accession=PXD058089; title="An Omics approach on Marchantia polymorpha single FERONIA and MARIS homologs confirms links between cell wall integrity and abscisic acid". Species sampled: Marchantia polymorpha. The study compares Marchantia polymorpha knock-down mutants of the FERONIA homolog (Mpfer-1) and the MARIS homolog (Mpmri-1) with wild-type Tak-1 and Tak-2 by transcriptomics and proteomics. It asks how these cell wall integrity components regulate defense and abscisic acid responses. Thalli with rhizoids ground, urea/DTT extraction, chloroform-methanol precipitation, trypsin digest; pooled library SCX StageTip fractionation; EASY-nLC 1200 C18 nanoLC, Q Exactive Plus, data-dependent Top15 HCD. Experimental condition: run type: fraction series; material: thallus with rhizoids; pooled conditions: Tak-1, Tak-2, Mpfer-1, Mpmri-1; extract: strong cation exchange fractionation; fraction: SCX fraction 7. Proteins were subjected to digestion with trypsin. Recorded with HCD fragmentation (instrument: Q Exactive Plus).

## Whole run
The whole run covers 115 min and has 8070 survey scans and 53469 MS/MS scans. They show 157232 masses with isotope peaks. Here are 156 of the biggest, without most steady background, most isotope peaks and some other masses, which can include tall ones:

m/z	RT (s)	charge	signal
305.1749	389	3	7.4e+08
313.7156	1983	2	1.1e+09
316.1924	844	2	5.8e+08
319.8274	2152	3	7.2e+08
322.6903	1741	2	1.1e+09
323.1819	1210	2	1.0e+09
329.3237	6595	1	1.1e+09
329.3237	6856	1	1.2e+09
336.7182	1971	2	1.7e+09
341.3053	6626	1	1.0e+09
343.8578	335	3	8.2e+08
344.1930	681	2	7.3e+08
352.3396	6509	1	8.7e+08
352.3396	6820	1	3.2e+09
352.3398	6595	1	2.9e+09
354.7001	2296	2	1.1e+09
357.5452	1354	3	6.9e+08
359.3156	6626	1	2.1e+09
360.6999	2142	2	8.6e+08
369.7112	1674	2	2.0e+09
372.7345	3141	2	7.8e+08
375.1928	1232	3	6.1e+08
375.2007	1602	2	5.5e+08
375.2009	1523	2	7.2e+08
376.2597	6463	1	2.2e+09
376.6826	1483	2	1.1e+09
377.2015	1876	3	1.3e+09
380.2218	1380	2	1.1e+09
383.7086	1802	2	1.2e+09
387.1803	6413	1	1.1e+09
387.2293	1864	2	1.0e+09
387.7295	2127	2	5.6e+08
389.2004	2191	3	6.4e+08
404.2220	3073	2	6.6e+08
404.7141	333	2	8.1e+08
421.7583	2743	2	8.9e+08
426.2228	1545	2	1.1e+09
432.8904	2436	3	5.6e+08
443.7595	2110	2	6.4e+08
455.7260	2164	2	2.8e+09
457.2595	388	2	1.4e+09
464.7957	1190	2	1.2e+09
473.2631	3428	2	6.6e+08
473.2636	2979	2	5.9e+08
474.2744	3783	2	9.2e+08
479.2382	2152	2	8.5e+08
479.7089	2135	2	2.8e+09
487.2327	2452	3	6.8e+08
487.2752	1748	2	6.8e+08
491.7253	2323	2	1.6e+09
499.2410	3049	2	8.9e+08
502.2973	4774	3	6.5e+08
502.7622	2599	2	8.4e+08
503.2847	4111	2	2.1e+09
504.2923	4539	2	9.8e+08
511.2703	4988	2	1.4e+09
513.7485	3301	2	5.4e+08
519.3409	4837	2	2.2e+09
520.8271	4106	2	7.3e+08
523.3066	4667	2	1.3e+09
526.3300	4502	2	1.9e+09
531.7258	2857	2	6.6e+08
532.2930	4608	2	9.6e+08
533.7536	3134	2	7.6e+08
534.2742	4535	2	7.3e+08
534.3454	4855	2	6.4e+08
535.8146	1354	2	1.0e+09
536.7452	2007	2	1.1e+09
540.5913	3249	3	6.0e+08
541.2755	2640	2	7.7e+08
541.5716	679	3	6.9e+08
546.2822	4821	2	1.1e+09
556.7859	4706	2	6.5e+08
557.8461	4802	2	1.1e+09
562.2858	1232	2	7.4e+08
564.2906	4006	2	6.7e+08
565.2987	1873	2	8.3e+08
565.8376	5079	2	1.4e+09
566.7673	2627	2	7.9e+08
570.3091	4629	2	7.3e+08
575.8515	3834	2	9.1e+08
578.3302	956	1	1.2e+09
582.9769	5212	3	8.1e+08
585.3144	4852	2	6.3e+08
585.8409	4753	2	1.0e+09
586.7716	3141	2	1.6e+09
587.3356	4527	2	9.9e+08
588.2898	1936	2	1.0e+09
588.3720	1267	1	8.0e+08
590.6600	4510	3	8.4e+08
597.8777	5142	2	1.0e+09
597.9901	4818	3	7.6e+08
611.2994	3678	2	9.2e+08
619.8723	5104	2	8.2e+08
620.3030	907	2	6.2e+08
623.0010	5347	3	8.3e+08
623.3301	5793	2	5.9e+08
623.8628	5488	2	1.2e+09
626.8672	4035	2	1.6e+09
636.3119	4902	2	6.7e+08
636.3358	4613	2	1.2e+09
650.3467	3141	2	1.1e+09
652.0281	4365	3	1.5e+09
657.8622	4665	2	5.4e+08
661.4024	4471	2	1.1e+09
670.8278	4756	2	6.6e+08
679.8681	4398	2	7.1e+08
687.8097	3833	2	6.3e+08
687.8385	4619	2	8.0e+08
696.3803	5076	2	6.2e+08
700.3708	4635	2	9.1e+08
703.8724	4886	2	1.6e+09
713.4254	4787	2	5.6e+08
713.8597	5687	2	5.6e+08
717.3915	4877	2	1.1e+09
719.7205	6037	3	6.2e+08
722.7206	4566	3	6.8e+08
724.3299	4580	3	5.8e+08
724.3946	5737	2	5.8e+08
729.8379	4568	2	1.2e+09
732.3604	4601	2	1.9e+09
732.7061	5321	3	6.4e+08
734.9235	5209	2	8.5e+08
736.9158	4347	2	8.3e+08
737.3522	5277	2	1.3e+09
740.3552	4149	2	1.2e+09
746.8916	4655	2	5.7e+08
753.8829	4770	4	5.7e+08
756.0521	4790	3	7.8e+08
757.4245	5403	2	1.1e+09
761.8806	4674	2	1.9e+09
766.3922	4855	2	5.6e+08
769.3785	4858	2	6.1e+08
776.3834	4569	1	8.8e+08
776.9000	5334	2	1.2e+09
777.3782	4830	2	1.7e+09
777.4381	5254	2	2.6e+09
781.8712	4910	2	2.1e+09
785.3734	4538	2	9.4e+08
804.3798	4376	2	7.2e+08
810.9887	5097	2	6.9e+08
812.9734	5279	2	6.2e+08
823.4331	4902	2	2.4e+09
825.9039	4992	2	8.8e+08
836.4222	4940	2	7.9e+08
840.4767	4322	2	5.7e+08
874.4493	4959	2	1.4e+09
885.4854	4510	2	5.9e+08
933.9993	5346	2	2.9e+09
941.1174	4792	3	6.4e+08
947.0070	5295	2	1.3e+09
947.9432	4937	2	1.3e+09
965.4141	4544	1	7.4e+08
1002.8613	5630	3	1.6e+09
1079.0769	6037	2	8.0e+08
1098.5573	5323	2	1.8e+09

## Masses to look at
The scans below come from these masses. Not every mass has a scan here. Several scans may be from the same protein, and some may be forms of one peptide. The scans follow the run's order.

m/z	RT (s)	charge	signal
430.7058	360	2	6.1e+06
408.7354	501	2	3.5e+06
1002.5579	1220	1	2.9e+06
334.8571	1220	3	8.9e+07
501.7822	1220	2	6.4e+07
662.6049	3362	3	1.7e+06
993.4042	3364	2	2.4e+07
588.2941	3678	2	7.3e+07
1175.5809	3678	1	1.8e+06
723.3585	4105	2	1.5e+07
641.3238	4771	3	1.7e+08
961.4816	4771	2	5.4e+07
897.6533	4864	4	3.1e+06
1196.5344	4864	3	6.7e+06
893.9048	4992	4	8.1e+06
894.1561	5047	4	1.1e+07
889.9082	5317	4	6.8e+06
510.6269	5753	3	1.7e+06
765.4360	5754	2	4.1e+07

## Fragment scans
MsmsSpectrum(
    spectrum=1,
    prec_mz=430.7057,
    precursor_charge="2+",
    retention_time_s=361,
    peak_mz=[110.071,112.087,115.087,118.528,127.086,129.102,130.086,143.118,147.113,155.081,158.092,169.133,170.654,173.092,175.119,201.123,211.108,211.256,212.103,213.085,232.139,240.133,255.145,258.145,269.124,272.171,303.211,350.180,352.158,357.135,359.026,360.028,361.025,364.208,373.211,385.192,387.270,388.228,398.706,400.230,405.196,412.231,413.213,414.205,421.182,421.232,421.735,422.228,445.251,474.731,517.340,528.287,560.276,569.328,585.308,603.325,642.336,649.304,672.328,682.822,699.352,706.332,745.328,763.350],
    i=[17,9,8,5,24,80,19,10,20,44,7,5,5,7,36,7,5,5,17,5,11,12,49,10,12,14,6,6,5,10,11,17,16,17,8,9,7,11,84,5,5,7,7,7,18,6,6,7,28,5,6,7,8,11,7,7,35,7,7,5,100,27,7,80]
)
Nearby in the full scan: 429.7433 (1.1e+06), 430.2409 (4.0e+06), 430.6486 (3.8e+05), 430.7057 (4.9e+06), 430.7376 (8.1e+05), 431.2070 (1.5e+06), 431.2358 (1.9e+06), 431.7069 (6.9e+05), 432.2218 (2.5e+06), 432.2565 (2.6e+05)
Identified fragments: y1 +R at 175.119, y2 +G at 232.139, y4 +GV at 388.228, y5 +G at 445.251, y7 +GM(+15.99) at 649.304, y8 +G at 706.332, y9 +G at 763.350, b2 +PG at 155.081, b3 +G at 212.103, b4 +G at 269.124, y1-NH3 at 158.092, y6-CH4SO at 528.287, y7-CH4SO at 585.308, y9-CH4SO at 699.352, b5-CH4SO at 352.158, a2 at 127.086, precursor-CH4SO²⁺ at 398.706, R-NH3 immonium at 112.087
Peptide: PGGGM(+15.99)GGVGR, near certain
Protein: RanBP2-type domain-containing protein (AXG93_4794s1160, A0A176VF23)

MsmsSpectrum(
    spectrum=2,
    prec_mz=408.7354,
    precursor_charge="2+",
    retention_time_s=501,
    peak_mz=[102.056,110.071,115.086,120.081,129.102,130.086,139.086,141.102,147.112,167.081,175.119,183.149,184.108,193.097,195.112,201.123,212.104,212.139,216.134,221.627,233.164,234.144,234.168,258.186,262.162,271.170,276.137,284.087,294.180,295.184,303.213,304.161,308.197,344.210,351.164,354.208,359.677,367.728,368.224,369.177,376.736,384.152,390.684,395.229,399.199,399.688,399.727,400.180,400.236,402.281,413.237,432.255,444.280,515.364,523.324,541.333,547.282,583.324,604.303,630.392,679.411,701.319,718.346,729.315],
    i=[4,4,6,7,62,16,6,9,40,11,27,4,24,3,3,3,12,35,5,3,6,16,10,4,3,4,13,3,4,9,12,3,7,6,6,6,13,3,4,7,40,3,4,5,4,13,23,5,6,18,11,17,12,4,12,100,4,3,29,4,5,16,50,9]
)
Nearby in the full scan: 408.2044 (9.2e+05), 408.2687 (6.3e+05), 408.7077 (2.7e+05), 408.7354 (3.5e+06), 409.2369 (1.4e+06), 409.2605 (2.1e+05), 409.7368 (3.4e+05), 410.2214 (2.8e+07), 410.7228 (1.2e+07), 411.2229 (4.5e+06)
Identified fragments: y1 +K at 147.112, y2 +S at 234.144, y4 +PL at 444.280, y5 +P at 541.333, y5²⁺ at 271.170, b2 +M(+15.99)K at 276.137, b5 +PPL at 583.324, y1-H2O at 129.102, y1-NH3 at 130.086, y2-H2O at 216.134, y5-H2O at 523.324, y5-H2O²⁺ at 262.162, b2-CH4SO at 212.139, precursor-CH4SO²⁺ at 376.736, precursor-H2O²⁺ at 399.727, PPL internal at 308.197, PPLS internal at 395.229
Peptide: M(+15.99)KPPLSK, near certain
Protein: Uncharacterized protein (AXG93_2587s1150, A0A176WQK5)

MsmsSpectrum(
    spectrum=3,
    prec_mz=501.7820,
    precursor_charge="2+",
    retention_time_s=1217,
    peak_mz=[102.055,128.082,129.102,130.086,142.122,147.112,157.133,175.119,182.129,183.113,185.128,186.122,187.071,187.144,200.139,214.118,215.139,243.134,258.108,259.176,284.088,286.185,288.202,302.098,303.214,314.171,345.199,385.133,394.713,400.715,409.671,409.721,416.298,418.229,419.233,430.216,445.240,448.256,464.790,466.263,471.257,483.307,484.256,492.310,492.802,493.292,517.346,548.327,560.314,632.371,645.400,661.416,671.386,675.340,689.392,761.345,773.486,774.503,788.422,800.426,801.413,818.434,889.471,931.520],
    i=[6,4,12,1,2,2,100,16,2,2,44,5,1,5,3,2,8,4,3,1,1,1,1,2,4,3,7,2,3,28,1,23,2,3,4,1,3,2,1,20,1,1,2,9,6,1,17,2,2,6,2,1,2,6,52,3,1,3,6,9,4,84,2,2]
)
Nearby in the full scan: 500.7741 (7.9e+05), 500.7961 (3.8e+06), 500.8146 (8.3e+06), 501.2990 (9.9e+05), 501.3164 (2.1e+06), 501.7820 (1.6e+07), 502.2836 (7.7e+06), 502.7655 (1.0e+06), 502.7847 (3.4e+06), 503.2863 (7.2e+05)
Identified fragments: y1 +R at 175.119, y2 +K at 303.214, y3 +I at 416.298, y4 +T at 517.346, y4²⁺ at 259.176, y5 +D at 632.371, y6 +G at 689.392, y6²⁺ at 345.199, y7 +E at 818.434, y7²⁺ at 409.721, y8 +L at 931.520, y8²⁺ at 466.263, b2 +AL at 185.128, b3 +E at 314.171, y2-NH3 at 286.185, y6-H2O at 671.386, y7-H2O at 800.426, y7-NH3 at 801.413, y7-H2O²⁺ at 400.715, a2 at 157.133, EG internal at 187.071, TI-CO internal at 187.144, TI internal at 215.139, LE internal at 243.134, EGD-H2O internal at 284.088, EGD internal at 302.098, E immonium at 102.055
Peptide: ALEGDTIKR, near certain
Protein: Uncharacterized protein (AXG93_2587s1150, A0A176WQK5)

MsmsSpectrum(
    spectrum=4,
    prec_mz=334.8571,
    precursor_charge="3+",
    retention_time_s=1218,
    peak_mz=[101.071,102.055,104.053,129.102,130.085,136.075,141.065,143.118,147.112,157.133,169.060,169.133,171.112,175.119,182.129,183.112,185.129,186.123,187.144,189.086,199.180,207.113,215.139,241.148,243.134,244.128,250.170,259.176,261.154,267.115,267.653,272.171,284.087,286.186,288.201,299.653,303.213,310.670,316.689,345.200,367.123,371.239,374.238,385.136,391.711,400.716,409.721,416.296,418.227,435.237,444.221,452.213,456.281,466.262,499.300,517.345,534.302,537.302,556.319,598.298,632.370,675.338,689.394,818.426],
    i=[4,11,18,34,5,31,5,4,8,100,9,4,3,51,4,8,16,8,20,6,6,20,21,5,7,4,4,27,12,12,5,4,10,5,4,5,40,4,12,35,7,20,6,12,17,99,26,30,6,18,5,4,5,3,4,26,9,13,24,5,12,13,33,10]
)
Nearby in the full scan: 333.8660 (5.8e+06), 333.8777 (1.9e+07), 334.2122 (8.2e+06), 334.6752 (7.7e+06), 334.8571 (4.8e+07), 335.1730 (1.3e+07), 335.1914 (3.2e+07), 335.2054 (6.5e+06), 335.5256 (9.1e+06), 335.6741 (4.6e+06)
Same neutral mass as scan 3, in a different charge state and at about the same time. The peaks in common include that scan's y3, y4, y4²⁺, y5, y6, y6²⁺, y7²⁺ and y8²⁺.
Identified fragments: y1 +R at 175.119, y2 +K at 303.213, y3 +I at 416.296, y4 +T at 517.345, y4²⁺ at 259.176, y5 +D at 632.370, y5²⁺ at 316.689, y6 +G at 689.394, y6²⁺ at 345.200, y7²⁺ +E at 409.721, y8²⁺ +L at 466.262, b2 +AL at 185.129, y2-NH3 at 286.186, y4-H2O²⁺ at 250.170, y7-H2O²⁺ at 400.716, a2 at 157.133, TI-CO internal at 187.144, TI internal at 215.139, LE internal at 243.134, E immonium at 102.055
Peptide: ALEGDTIKR, near certain
Protein: Uncharacterized protein (AXG93_2587s1150, A0A176WQK5)

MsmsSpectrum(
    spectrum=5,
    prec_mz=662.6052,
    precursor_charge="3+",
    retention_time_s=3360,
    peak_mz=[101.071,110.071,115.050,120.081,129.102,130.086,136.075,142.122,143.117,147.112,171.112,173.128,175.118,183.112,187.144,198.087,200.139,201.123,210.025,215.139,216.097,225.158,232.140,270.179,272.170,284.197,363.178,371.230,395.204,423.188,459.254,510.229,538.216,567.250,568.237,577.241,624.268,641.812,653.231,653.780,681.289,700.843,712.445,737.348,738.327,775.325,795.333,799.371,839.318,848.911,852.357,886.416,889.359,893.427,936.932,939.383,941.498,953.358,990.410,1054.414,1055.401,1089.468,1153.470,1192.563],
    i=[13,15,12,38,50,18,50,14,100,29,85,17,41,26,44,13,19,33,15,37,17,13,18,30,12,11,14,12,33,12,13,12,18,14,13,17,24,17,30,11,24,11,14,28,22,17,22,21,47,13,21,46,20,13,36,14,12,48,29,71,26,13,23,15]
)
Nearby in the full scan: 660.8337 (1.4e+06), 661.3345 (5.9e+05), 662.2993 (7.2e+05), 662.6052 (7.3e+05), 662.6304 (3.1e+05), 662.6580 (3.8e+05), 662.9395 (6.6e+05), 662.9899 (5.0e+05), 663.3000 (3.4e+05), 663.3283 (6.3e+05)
Identified fragments: y1 +R at 175.118, y2 +G at 232.140, y3 +Y at 395.204, y4 +D at 510.229, y5 +G at 567.250, y6 +G at 624.268, y7 +G at 681.289, y9 +GG at 795.333, y10 +G at 852.357, y11 +S at 939.383, b2 +GG at 115.050, F immonium at 120.081, Y immonium at 136.075
Peptide: GGGSYGFGSGYGSGGGGGGDYGR, near certain
Protein: RanBP2-type domain-containing protein (AXG93_4794s1160, A0A176VF23)

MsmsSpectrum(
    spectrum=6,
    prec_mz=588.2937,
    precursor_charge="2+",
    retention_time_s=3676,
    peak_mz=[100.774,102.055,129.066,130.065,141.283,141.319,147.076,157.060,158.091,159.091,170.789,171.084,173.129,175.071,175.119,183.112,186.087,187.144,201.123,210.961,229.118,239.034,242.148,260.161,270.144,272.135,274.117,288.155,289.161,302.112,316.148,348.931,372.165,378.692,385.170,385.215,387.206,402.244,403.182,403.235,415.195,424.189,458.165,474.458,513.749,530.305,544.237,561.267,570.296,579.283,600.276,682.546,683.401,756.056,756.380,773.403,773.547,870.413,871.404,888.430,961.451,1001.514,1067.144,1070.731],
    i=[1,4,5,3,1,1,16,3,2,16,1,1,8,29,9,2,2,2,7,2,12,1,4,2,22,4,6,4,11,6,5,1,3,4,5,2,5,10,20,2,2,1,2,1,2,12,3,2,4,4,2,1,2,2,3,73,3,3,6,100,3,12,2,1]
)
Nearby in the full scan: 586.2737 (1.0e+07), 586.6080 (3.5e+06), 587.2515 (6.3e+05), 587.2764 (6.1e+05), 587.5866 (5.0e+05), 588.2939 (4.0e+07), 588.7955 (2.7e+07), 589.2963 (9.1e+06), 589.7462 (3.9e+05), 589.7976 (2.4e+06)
Identified fragments: y1 +R at 175.119, y2 +N at 289.161, y3 +I at 402.244, y4 +Q at 530.305, y6 +WG at 773.403, y6²⁺ at 387.206, y7 +D at 888.430, y8 +I at 1001.514, b2 +SS at 175.071, b3 +I at 288.155, b4 +D at 403.182, y1-NH3 at 158.091, y2-NH3 at 272.135, y3-NH3 at 385.215, y5-NH3 at 570.296, y6-NH3 at 756.380, y6-NH3²⁺ at 378.692, y7-NH3 at 871.404, b2-H2O at 157.060, b3-H2O at 270.144, b4-H2O at 385.170, a2 at 147.076, a3 at 260.161, precursor-H2O²⁺ at 579.283, SI-CO internal at 173.129, SI-H2O internal at 183.112, GQ internal at 186.087, SI internal at 201.123, ID internal at 229.118, QI internal at 242.148, DW-CO internal at 274.117, DW internal at 302.112, SID internal at 316.148, WGQ internal at 372.165, IDW internal at 415.195, W immonium at 159.091
Peptide: SSIDWGQINR, near certain
Protein: Uncharacterized protein (AXG93_2587s1150, A0A176WQK5)

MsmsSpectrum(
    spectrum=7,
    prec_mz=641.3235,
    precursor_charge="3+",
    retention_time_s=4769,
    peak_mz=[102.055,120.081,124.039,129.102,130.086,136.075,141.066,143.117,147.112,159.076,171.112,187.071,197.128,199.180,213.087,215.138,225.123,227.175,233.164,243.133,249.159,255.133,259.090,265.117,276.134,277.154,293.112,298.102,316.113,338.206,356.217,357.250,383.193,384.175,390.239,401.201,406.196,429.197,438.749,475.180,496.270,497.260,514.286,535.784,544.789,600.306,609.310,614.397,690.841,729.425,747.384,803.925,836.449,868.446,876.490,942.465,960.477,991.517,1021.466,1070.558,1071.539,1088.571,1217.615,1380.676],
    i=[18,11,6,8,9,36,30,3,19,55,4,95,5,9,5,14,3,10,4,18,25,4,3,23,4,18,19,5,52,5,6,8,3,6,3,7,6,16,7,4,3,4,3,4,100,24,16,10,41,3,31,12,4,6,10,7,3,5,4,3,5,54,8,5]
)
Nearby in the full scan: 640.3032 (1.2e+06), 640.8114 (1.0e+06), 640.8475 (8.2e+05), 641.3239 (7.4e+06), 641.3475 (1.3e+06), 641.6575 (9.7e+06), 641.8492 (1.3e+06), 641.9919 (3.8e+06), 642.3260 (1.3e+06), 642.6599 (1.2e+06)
Identified fragments: y1 +K at 147.112, y3 +PL at 357.250, y5 +RT at 614.397, y6 +D at 729.425, y7 +F at 876.490, y7²⁺ at 438.749, y8 +D at 991.517, y9 +P at 1088.571, y9²⁺ at 544.789, y10 +E at 1217.615, y10²⁺ at 609.310, y11 +Y at 1380.676, y11²⁺ at 690.841, y12²⁺ +L at 747.384, y13²⁺ +L at 803.925, y14²⁺ +E at 868.446, b2 +GE at 187.071, b3 +E at 316.113, b4 +L at 429.197, y1-H2O at 129.102, y1-NH3 at 130.086, y9-H2O at 1070.558, y9-NH3 at 1071.539, y9-H2O²⁺ at 535.784, y10-H2O²⁺ at 600.306, b3-H2O at 298.102, a2 at 159.076, a4 at 401.201, LL-CO internal at 199.180, PD internal at 213.087, EL-CO internal at 215.138, EL-H2O internal at 225.123, LL internal at 227.175, EL internal at 243.133, LY-CO internal at 249.159, EE internal at 259.090, YE-CO internal at 265.117, LY internal at 277.154, YE internal at 293.112, ELL-H2O internal at 338.206, ELL internal at 356.217, LLY internal at 390.239, LYE internal at 406.196, PDFD internal at 475.180, E immonium at 102.055, F immonium at 120.081, Y immonium at 136.075
Peptide: GEELLYEPDFDRTPLK, near certain
Protein: Uncharacterized protein (AXG93_2587s1150, A0A176WQK5)

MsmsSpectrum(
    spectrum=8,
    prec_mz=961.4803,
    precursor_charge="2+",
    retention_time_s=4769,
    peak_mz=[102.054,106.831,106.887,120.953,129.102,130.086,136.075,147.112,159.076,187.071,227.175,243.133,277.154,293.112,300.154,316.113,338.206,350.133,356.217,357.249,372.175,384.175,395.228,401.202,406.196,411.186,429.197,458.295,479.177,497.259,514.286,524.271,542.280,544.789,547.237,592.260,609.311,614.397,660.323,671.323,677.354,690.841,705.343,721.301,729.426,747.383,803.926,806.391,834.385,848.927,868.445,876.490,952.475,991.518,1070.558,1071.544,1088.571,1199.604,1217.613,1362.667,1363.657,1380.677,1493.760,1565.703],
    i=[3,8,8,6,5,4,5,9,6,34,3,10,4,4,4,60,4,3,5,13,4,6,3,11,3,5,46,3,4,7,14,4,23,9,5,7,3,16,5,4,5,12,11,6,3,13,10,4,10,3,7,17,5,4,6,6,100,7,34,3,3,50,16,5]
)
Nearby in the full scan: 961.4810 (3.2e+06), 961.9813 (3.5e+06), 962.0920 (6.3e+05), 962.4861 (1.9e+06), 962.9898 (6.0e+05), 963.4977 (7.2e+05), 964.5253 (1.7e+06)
The same neutral mass as scan 7, in a different charge state and at about the same time. Recurring here: scan 7's y9²⁺, y10, y10²⁺, y11, y11²⁺, y12²⁺, y13²⁺ and y14²⁺.
Identified fragments: y1 +K at 147.112, y3 +PL at 357.249, y4 +T at 458.295, y5 +R at 614.397, y6 +D at 729.426, y7 +F at 876.490, y8 +D at 991.518, y9 +P at 1088.571, y9²⁺ at 544.789, y10 +E at 1217.613, y10²⁺ at 609.311, y11 +Y at 1380.677, y11²⁺ at 690.841, y12 +L at 1493.760, y12²⁺ at 747.383, y13²⁺ +L at 803.926, y14²⁺ +E at 868.445, b2 +GE at 187.071, b3 +E at 316.113, b4 +L at 429.197, b5 +L at 542.280, b6 +Y at 705.343, b7 +E at 834.385, b13 at 1565.703, y1-H2O at 129.102, y1-NH3 at 130.086, y9-H2O at 1070.558, y9-NH3 at 1071.544, y10-H2O at 1199.604, y11-H2O at 1362.667, y11-NH3 at 1363.657, b4-H2O at 411.186, b5-H2O at 524.271, a2 at 159.076, a4 at 401.202, a5 at 514.286, a7 at 806.391, precursor-H2O²⁺ at 952.475, LL internal at 227.175, EL internal at 243.133, LY internal at 277.154, YE internal at 293.112, ELL-H2O internal at 338.206, ELL internal at 356.217, EEL internal at 372.175, LYE internal at 406.196, E immonium at 102.054, Y immonium at 136.075
Peptide: GEELLYEPDFDRTPLK, near certain
Protein: Uncharacterized protein (AXG93_2587s1150, A0A176WQK5)

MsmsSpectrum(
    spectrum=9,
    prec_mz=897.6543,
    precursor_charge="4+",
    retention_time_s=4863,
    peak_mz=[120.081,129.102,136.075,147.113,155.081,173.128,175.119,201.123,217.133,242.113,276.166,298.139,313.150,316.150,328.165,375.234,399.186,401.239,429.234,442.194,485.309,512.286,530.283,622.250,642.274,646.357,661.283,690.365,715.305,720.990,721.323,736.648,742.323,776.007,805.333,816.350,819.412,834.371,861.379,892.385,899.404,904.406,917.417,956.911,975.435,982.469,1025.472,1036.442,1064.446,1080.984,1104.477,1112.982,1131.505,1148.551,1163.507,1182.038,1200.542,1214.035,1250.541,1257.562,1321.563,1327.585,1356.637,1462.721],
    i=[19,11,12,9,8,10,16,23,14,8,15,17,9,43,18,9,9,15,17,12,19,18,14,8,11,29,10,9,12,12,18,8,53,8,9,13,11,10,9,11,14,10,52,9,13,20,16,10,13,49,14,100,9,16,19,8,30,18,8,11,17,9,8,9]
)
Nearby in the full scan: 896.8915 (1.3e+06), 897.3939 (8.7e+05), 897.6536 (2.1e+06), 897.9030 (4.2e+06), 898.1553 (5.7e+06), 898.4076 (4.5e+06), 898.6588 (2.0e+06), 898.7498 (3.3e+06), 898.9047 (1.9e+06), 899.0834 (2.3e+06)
Identified fragments: y1 +R at 175.119, y2 +T at 276.166, y3 +V at 375.234, y4 +H at 512.286, y7 +SM(+15.99)D at 861.379, y8 +N at 975.435, y10 +M(+15.99)Q at 1250.541, y11 +A at 1321.563, y11²⁺ at 661.283, y15²⁺ at 892.385, y16²⁺ +E at 956.911, y19²⁺ +GSA at 1064.446, y20²⁺ +P at 1112.982, y20³⁺ at 742.323, y21²⁺ +T at 1163.507, y21³⁺ at 776.007, y22²⁺ +T at 1214.035, b2 +LS at 201.123, b3 +D at 316.150, b4 +L at 429.234, b5 +T at 530.283, b9 at 917.417, y11-CH4SO at 1257.562, y12-CH4SO at 1356.637, y20-CH4SO²⁺ at 1080.984, y20-NH3²⁺ at 1104.477, y21-CH4SO²⁺ at 1131.505, y22-CH4SO²⁺ at 1182.038, y24-NH3²⁺ at 1327.585, b3-H2O at 298.139, b9-H2O at 899.404, a2 at 173.128, a4 at 401.239, PG internal at 155.081, PGS internal at 242.113, PGSA internal at 313.150, PGSAE internal at 442.194, F immonium at 120.081, Y immonium at 136.075
Peptide: LSDLTGTDNPFTTPGSAEAEYVAM(+15.99)QNSM(+15.99)DHVTR, near certain
Protein: Uncharacterized protein (AXG93_2587s1150, A0A176WQK5)

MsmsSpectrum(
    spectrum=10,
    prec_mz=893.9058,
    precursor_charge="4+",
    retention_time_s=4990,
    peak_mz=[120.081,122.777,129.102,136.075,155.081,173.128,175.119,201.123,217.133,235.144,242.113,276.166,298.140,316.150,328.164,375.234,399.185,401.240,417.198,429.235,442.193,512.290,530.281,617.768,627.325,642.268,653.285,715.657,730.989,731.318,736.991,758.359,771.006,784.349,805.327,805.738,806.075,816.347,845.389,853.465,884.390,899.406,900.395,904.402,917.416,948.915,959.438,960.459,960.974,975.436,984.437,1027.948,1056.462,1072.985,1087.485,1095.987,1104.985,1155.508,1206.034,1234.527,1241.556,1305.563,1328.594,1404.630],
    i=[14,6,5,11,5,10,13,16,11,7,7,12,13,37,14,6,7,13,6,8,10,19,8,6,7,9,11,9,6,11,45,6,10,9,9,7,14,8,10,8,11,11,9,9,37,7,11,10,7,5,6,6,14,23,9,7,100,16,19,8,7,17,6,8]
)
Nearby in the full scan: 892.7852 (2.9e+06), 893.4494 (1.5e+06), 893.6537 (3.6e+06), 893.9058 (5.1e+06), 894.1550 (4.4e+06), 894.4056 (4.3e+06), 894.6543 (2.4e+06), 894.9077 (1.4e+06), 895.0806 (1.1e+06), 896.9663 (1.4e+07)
Identified fragments: y1 +R at 175.119, y2 +T at 276.166, y3 +V at 375.234, y4 +H at 512.290, y5 +D at 627.325, y6 +M at 758.359, y7 +S at 845.389, y8 +N at 959.438, y9 +Q at 1087.485, y10 +M(+15.99) at 1234.527, y10²⁺ at 617.768, y11 +A at 1305.563, y11²⁺ at 653.285, y12 +V at 1404.630, y13²⁺ +Y at 784.349, y15²⁺ +AE at 884.390, y16²⁺ +E at 948.915, y17²⁺ +A at 984.437, y18²⁺ +S at 1027.948, y19²⁺ +G at 1056.462, y20²⁺ +P at 1104.985, y20³⁺ at 736.991, y21²⁺ +T at 1155.508, y22²⁺ +T at 1206.034, b2 +LS at 201.123, b3 +D at 316.150, b4 +L at 429.235, b5 +T at 530.281, b9 at 917.416, y20-CH4SO²⁺ at 1072.985, y20-H2O²⁺ at 1095.987, b3-H2O at 298.140, b9-H2O at 899.406, b9-NH3 at 900.395, a2 at 173.128, a4 at 401.240, PG internal at 155.081, PGS internal at 242.113, SDLT internal at 417.198, PGSAE internal at 442.193, F immonium at 120.081, Y immonium at 136.075
Peptide: LSDLTGTDNPFTTPGSAEAEYVAM(+15.99)QNSMDHVTR with an M+1 precursor, near certain
Protein: Uncharacterized protein (AXG93_2587s1150, A0A176WQK5)

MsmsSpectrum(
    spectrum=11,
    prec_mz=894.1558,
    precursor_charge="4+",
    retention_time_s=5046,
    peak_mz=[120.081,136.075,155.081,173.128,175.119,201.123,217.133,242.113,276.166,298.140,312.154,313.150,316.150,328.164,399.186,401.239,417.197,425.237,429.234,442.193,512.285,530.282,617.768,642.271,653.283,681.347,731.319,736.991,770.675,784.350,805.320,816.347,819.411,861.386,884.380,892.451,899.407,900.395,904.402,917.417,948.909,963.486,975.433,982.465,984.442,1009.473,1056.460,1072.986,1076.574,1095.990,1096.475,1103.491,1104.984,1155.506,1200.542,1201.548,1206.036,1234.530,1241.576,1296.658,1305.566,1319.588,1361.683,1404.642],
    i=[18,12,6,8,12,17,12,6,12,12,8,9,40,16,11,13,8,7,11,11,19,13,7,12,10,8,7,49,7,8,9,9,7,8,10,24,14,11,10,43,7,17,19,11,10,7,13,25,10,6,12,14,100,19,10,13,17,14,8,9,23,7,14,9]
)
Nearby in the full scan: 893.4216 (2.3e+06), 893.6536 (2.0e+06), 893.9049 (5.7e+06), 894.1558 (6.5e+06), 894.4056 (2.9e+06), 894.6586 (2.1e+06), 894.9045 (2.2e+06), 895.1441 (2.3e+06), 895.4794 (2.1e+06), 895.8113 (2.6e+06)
Identified fragments: y1 +R at 175.119, y2 +T at 276.166, y7 at 861.386, y8 +N at 975.433, y9 +Q at 1103.491, y10 +M at 1234.530, y10²⁺ at 617.768, y11 +A at 1305.566, y11²⁺ at 653.283, y12 +V at 1404.642, y13²⁺ +Y at 784.350, y16²⁺ +EAE at 948.909, y17²⁺ +A at 984.442, y19²⁺ +GS at 1056.460, y20²⁺ +P at 1104.984, y20³⁺ at 736.991, y21²⁺ +T at 1155.506, y21³⁺ at 770.675, y22²⁺ +T at 1206.036, b2 +LS at 201.123, b3 +D at 316.150, b4 +L at 429.234, b5 +T at 530.282, b9 at 917.417, y20-CH4SO²⁺ at 1072.986, y20-H2O²⁺ at 1095.990, y20-NH3²⁺ at 1096.475, y24-NH3²⁺ at 1319.588, b3-H2O at 298.140, b9-H2O at 899.407, b9-NH3 at 900.395, a2 at 173.128, a4 at 401.239, PG internal at 155.081, PGS internal at 242.113, PGSA internal at 313.150, SDLT internal at 417.197, PGSAE internal at 442.193, F immonium at 120.081, Y immonium at 136.075
Peptide: LSDLTGTDNPFTTPGSAEAEYVAMQNSM(+15.99)DHVTR with an M+2 precursor, near certain
Protein: Uncharacterized protein (AXG93_2587s1150, A0A176WQK5)

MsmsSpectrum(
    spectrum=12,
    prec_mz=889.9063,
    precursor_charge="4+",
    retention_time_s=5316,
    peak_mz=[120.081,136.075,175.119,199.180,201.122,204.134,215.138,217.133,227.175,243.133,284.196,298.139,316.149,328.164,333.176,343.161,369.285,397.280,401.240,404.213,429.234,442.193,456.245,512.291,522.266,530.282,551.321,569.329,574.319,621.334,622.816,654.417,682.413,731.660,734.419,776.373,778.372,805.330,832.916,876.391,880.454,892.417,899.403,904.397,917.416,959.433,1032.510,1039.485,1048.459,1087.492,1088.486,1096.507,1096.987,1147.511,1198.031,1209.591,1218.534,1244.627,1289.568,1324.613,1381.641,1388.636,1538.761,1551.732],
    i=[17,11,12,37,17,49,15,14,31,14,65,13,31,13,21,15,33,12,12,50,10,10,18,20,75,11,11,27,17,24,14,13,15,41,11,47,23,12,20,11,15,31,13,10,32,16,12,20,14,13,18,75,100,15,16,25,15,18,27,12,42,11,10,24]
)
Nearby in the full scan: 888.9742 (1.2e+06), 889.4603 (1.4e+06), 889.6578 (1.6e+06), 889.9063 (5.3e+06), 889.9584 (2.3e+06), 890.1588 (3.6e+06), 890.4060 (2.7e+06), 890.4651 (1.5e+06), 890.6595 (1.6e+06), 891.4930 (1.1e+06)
Identified fragments: y1 +R at 175.119, y4 +HVT at 512.291, y8 at 959.433, y9 +Q at 1087.492, y10 +M at 1218.534, y11 +A at 1289.568, y12 +V at 1388.636, y15²⁺ +AEY at 876.391, y19²⁺ at 1048.459, y20²⁺ +P at 1096.987, y20³⁺ at 731.660, y21²⁺ +T at 1147.511, y22²⁺ +T at 1198.031, b2 +LS at 201.122, b3 +D at 316.149, b4 +L at 429.234, b5 +T at 530.282, b9 at 917.416, b3-H2O at 298.139, b9-H2O at 899.403, a4 at 401.240, TPGS internal at 343.161, PGSAE internal at 442.193, F immonium at 120.081, Y immonium at 136.075, y9 M+1 at 1088.486
Peptide: LSDLTGTDNPFTTPGSAEAEYVAMQNSMDHVTR with an M+1 precursor, near certain
Protein: Uncharacterized protein (AXG93_2587s1150, A0A176WQK5)

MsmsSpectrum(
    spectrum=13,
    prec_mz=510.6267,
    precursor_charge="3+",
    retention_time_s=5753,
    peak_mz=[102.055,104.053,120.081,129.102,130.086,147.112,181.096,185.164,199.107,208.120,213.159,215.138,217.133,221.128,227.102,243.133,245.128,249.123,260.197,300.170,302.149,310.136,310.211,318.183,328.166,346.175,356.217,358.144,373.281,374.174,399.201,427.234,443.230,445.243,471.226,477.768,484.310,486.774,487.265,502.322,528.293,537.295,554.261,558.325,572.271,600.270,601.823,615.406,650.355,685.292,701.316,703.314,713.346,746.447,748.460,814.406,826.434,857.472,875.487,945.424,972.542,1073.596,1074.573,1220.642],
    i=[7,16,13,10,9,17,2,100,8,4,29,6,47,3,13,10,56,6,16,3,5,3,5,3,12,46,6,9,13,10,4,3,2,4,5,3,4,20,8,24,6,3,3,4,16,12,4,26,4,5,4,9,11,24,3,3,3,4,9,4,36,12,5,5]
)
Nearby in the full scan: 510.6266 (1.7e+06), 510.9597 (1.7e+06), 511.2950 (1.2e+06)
Identified fragments: y1 +K at 147.112, y2 +L at 260.197, y3 +I at 373.281, y4 +E at 502.322, y5 +I at 615.406, y6 +M at 746.447, y7 +E at 875.487, y8 +P at 972.542, y8²⁺ at 486.774, y9 +T at 1073.596, y9²⁺ at 537.295, b2 +VI at 213.159, b3 +P at 310.211, b5 +FT at 558.325, y1-H2O at 129.102, y1-NH3 at 130.086, y4-H2O at 484.310, y7-H2O at 857.472, y8-H2O²⁺ at 477.768, y9-H2O²⁺ at 528.293, y10-H2O²⁺ at 601.823, y11-H2O²⁺ at 650.355, a2 at 185.164, TP-H2O internal at 181.096, TP internal at 199.107, IE-CO internal at 215.138, PF-CO internal at 217.133, FT-CO internal at 221.128, PE internal at 227.102, IE internal at 243.133, PF internal at 245.128, FT internal at 249.123, PFT-H2O internal at 328.166, PFT internal at 346.175, IEI internal at 356.217, PEM internal at 358.144, EMI internal at 374.174, PFTP internal at 443.230, PEMI internal at 471.226, PFTPE internal at 572.271, PEMIE internal at 600.270, PFTPEM internal at 703.314, E immonium at 102.055, M immonium at 104.053, F immonium at 120.081
Peptide: VIPFTPEMIEILK, near certain
Protein: Uncharacterized protein (AXG93_2587s1150, A0A176WQK5)

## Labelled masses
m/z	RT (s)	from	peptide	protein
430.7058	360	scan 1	PGGGM(+15.99)GGVGR	RanBP2-type domain-containing protein (A0A176VF23)
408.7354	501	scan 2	M(+15.99)KPPLSK	Uncharacterized protein (A0A176WQK5)
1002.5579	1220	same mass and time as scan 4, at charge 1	ALEGDTIKR	Uncharacterized protein (A0A176WQK5)
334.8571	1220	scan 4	ALEGDTIKR	Uncharacterized protein (A0A176WQK5)
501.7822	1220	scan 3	ALEGDTIKR	Uncharacterized protein (A0A176WQK5)
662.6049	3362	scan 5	GGGSYGFGSGYGSGGGGGGDYGR	RanBP2-type domain-containing protein (A0A176VF23)
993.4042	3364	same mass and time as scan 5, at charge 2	GGGSYGFGSGYGSGGGGGGDYGR	RanBP2-type domain-containing protein (A0A176VF23)
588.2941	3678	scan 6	SSIDWGQINR	Uncharacterized protein (A0A176WQK5)
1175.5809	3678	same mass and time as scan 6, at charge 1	SSIDWGQINR	Uncharacterized protein (A0A176WQK5)
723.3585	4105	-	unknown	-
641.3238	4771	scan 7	GEELLYEPDFDRTPLK	Uncharacterized protein (A0A176WQK5)
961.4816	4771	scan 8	GEELLYEPDFDRTPLK	Uncharacterized protein (A0A176WQK5)
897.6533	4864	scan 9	LSDLTGTDNPFTTPGSAEAEYVAM(+15.99)QNSM(+15.99)DHVTR	Uncharacterized protein (A0A176WQK5)
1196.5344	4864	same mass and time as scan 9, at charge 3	LSDLTGTDNPFTTPGSAEAEYVAM(+15.99)QNSM(+15.99)DHVTR	Uncharacterized protein (A0A176WQK5)
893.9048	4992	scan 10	LSDLTGTDNPFTTPGSAEAEYVAM(+15.99)QNSMDHVTR with an M+1 precursor	Uncharacterized protein (A0A176WQK5)
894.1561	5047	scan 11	LSDLTGTDNPFTTPGSAEAEYVAMQNSM(+15.99)DHVTR with an M+2 precursor	Uncharacterized protein (A0A176WQK5)
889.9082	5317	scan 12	LSDLTGTDNPFTTPGSAEAEYVAMQNSMDHVTR with an M+1 precursor	Uncharacterized protein (A0A176WQK5)
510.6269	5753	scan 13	VIPFTPEMIEILK	Uncharacterized protein (A0A176WQK5)
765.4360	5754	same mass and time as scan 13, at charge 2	VIPFTPEMIEILK	Uncharacterized protein (A0A176WQK5)

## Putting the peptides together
- Scans 1 and 5: 2 peptides of RanBP2-type domain-containing protein (AXG93_4794s1160, A0A176VF23). These scans cover residues 32-41 and 55-77 of its 520 residues.
- Scans 2, 3, 4, 6, 7, 8, 9, 10, 11, 12 and 13: 6 peptides of Uncharacterized protein (AXG93_2587s1150, A0A176WQK5). These scans cover residues 189-204, 221-266, 269-277, 316-322 and 367-376 of its 453 residues.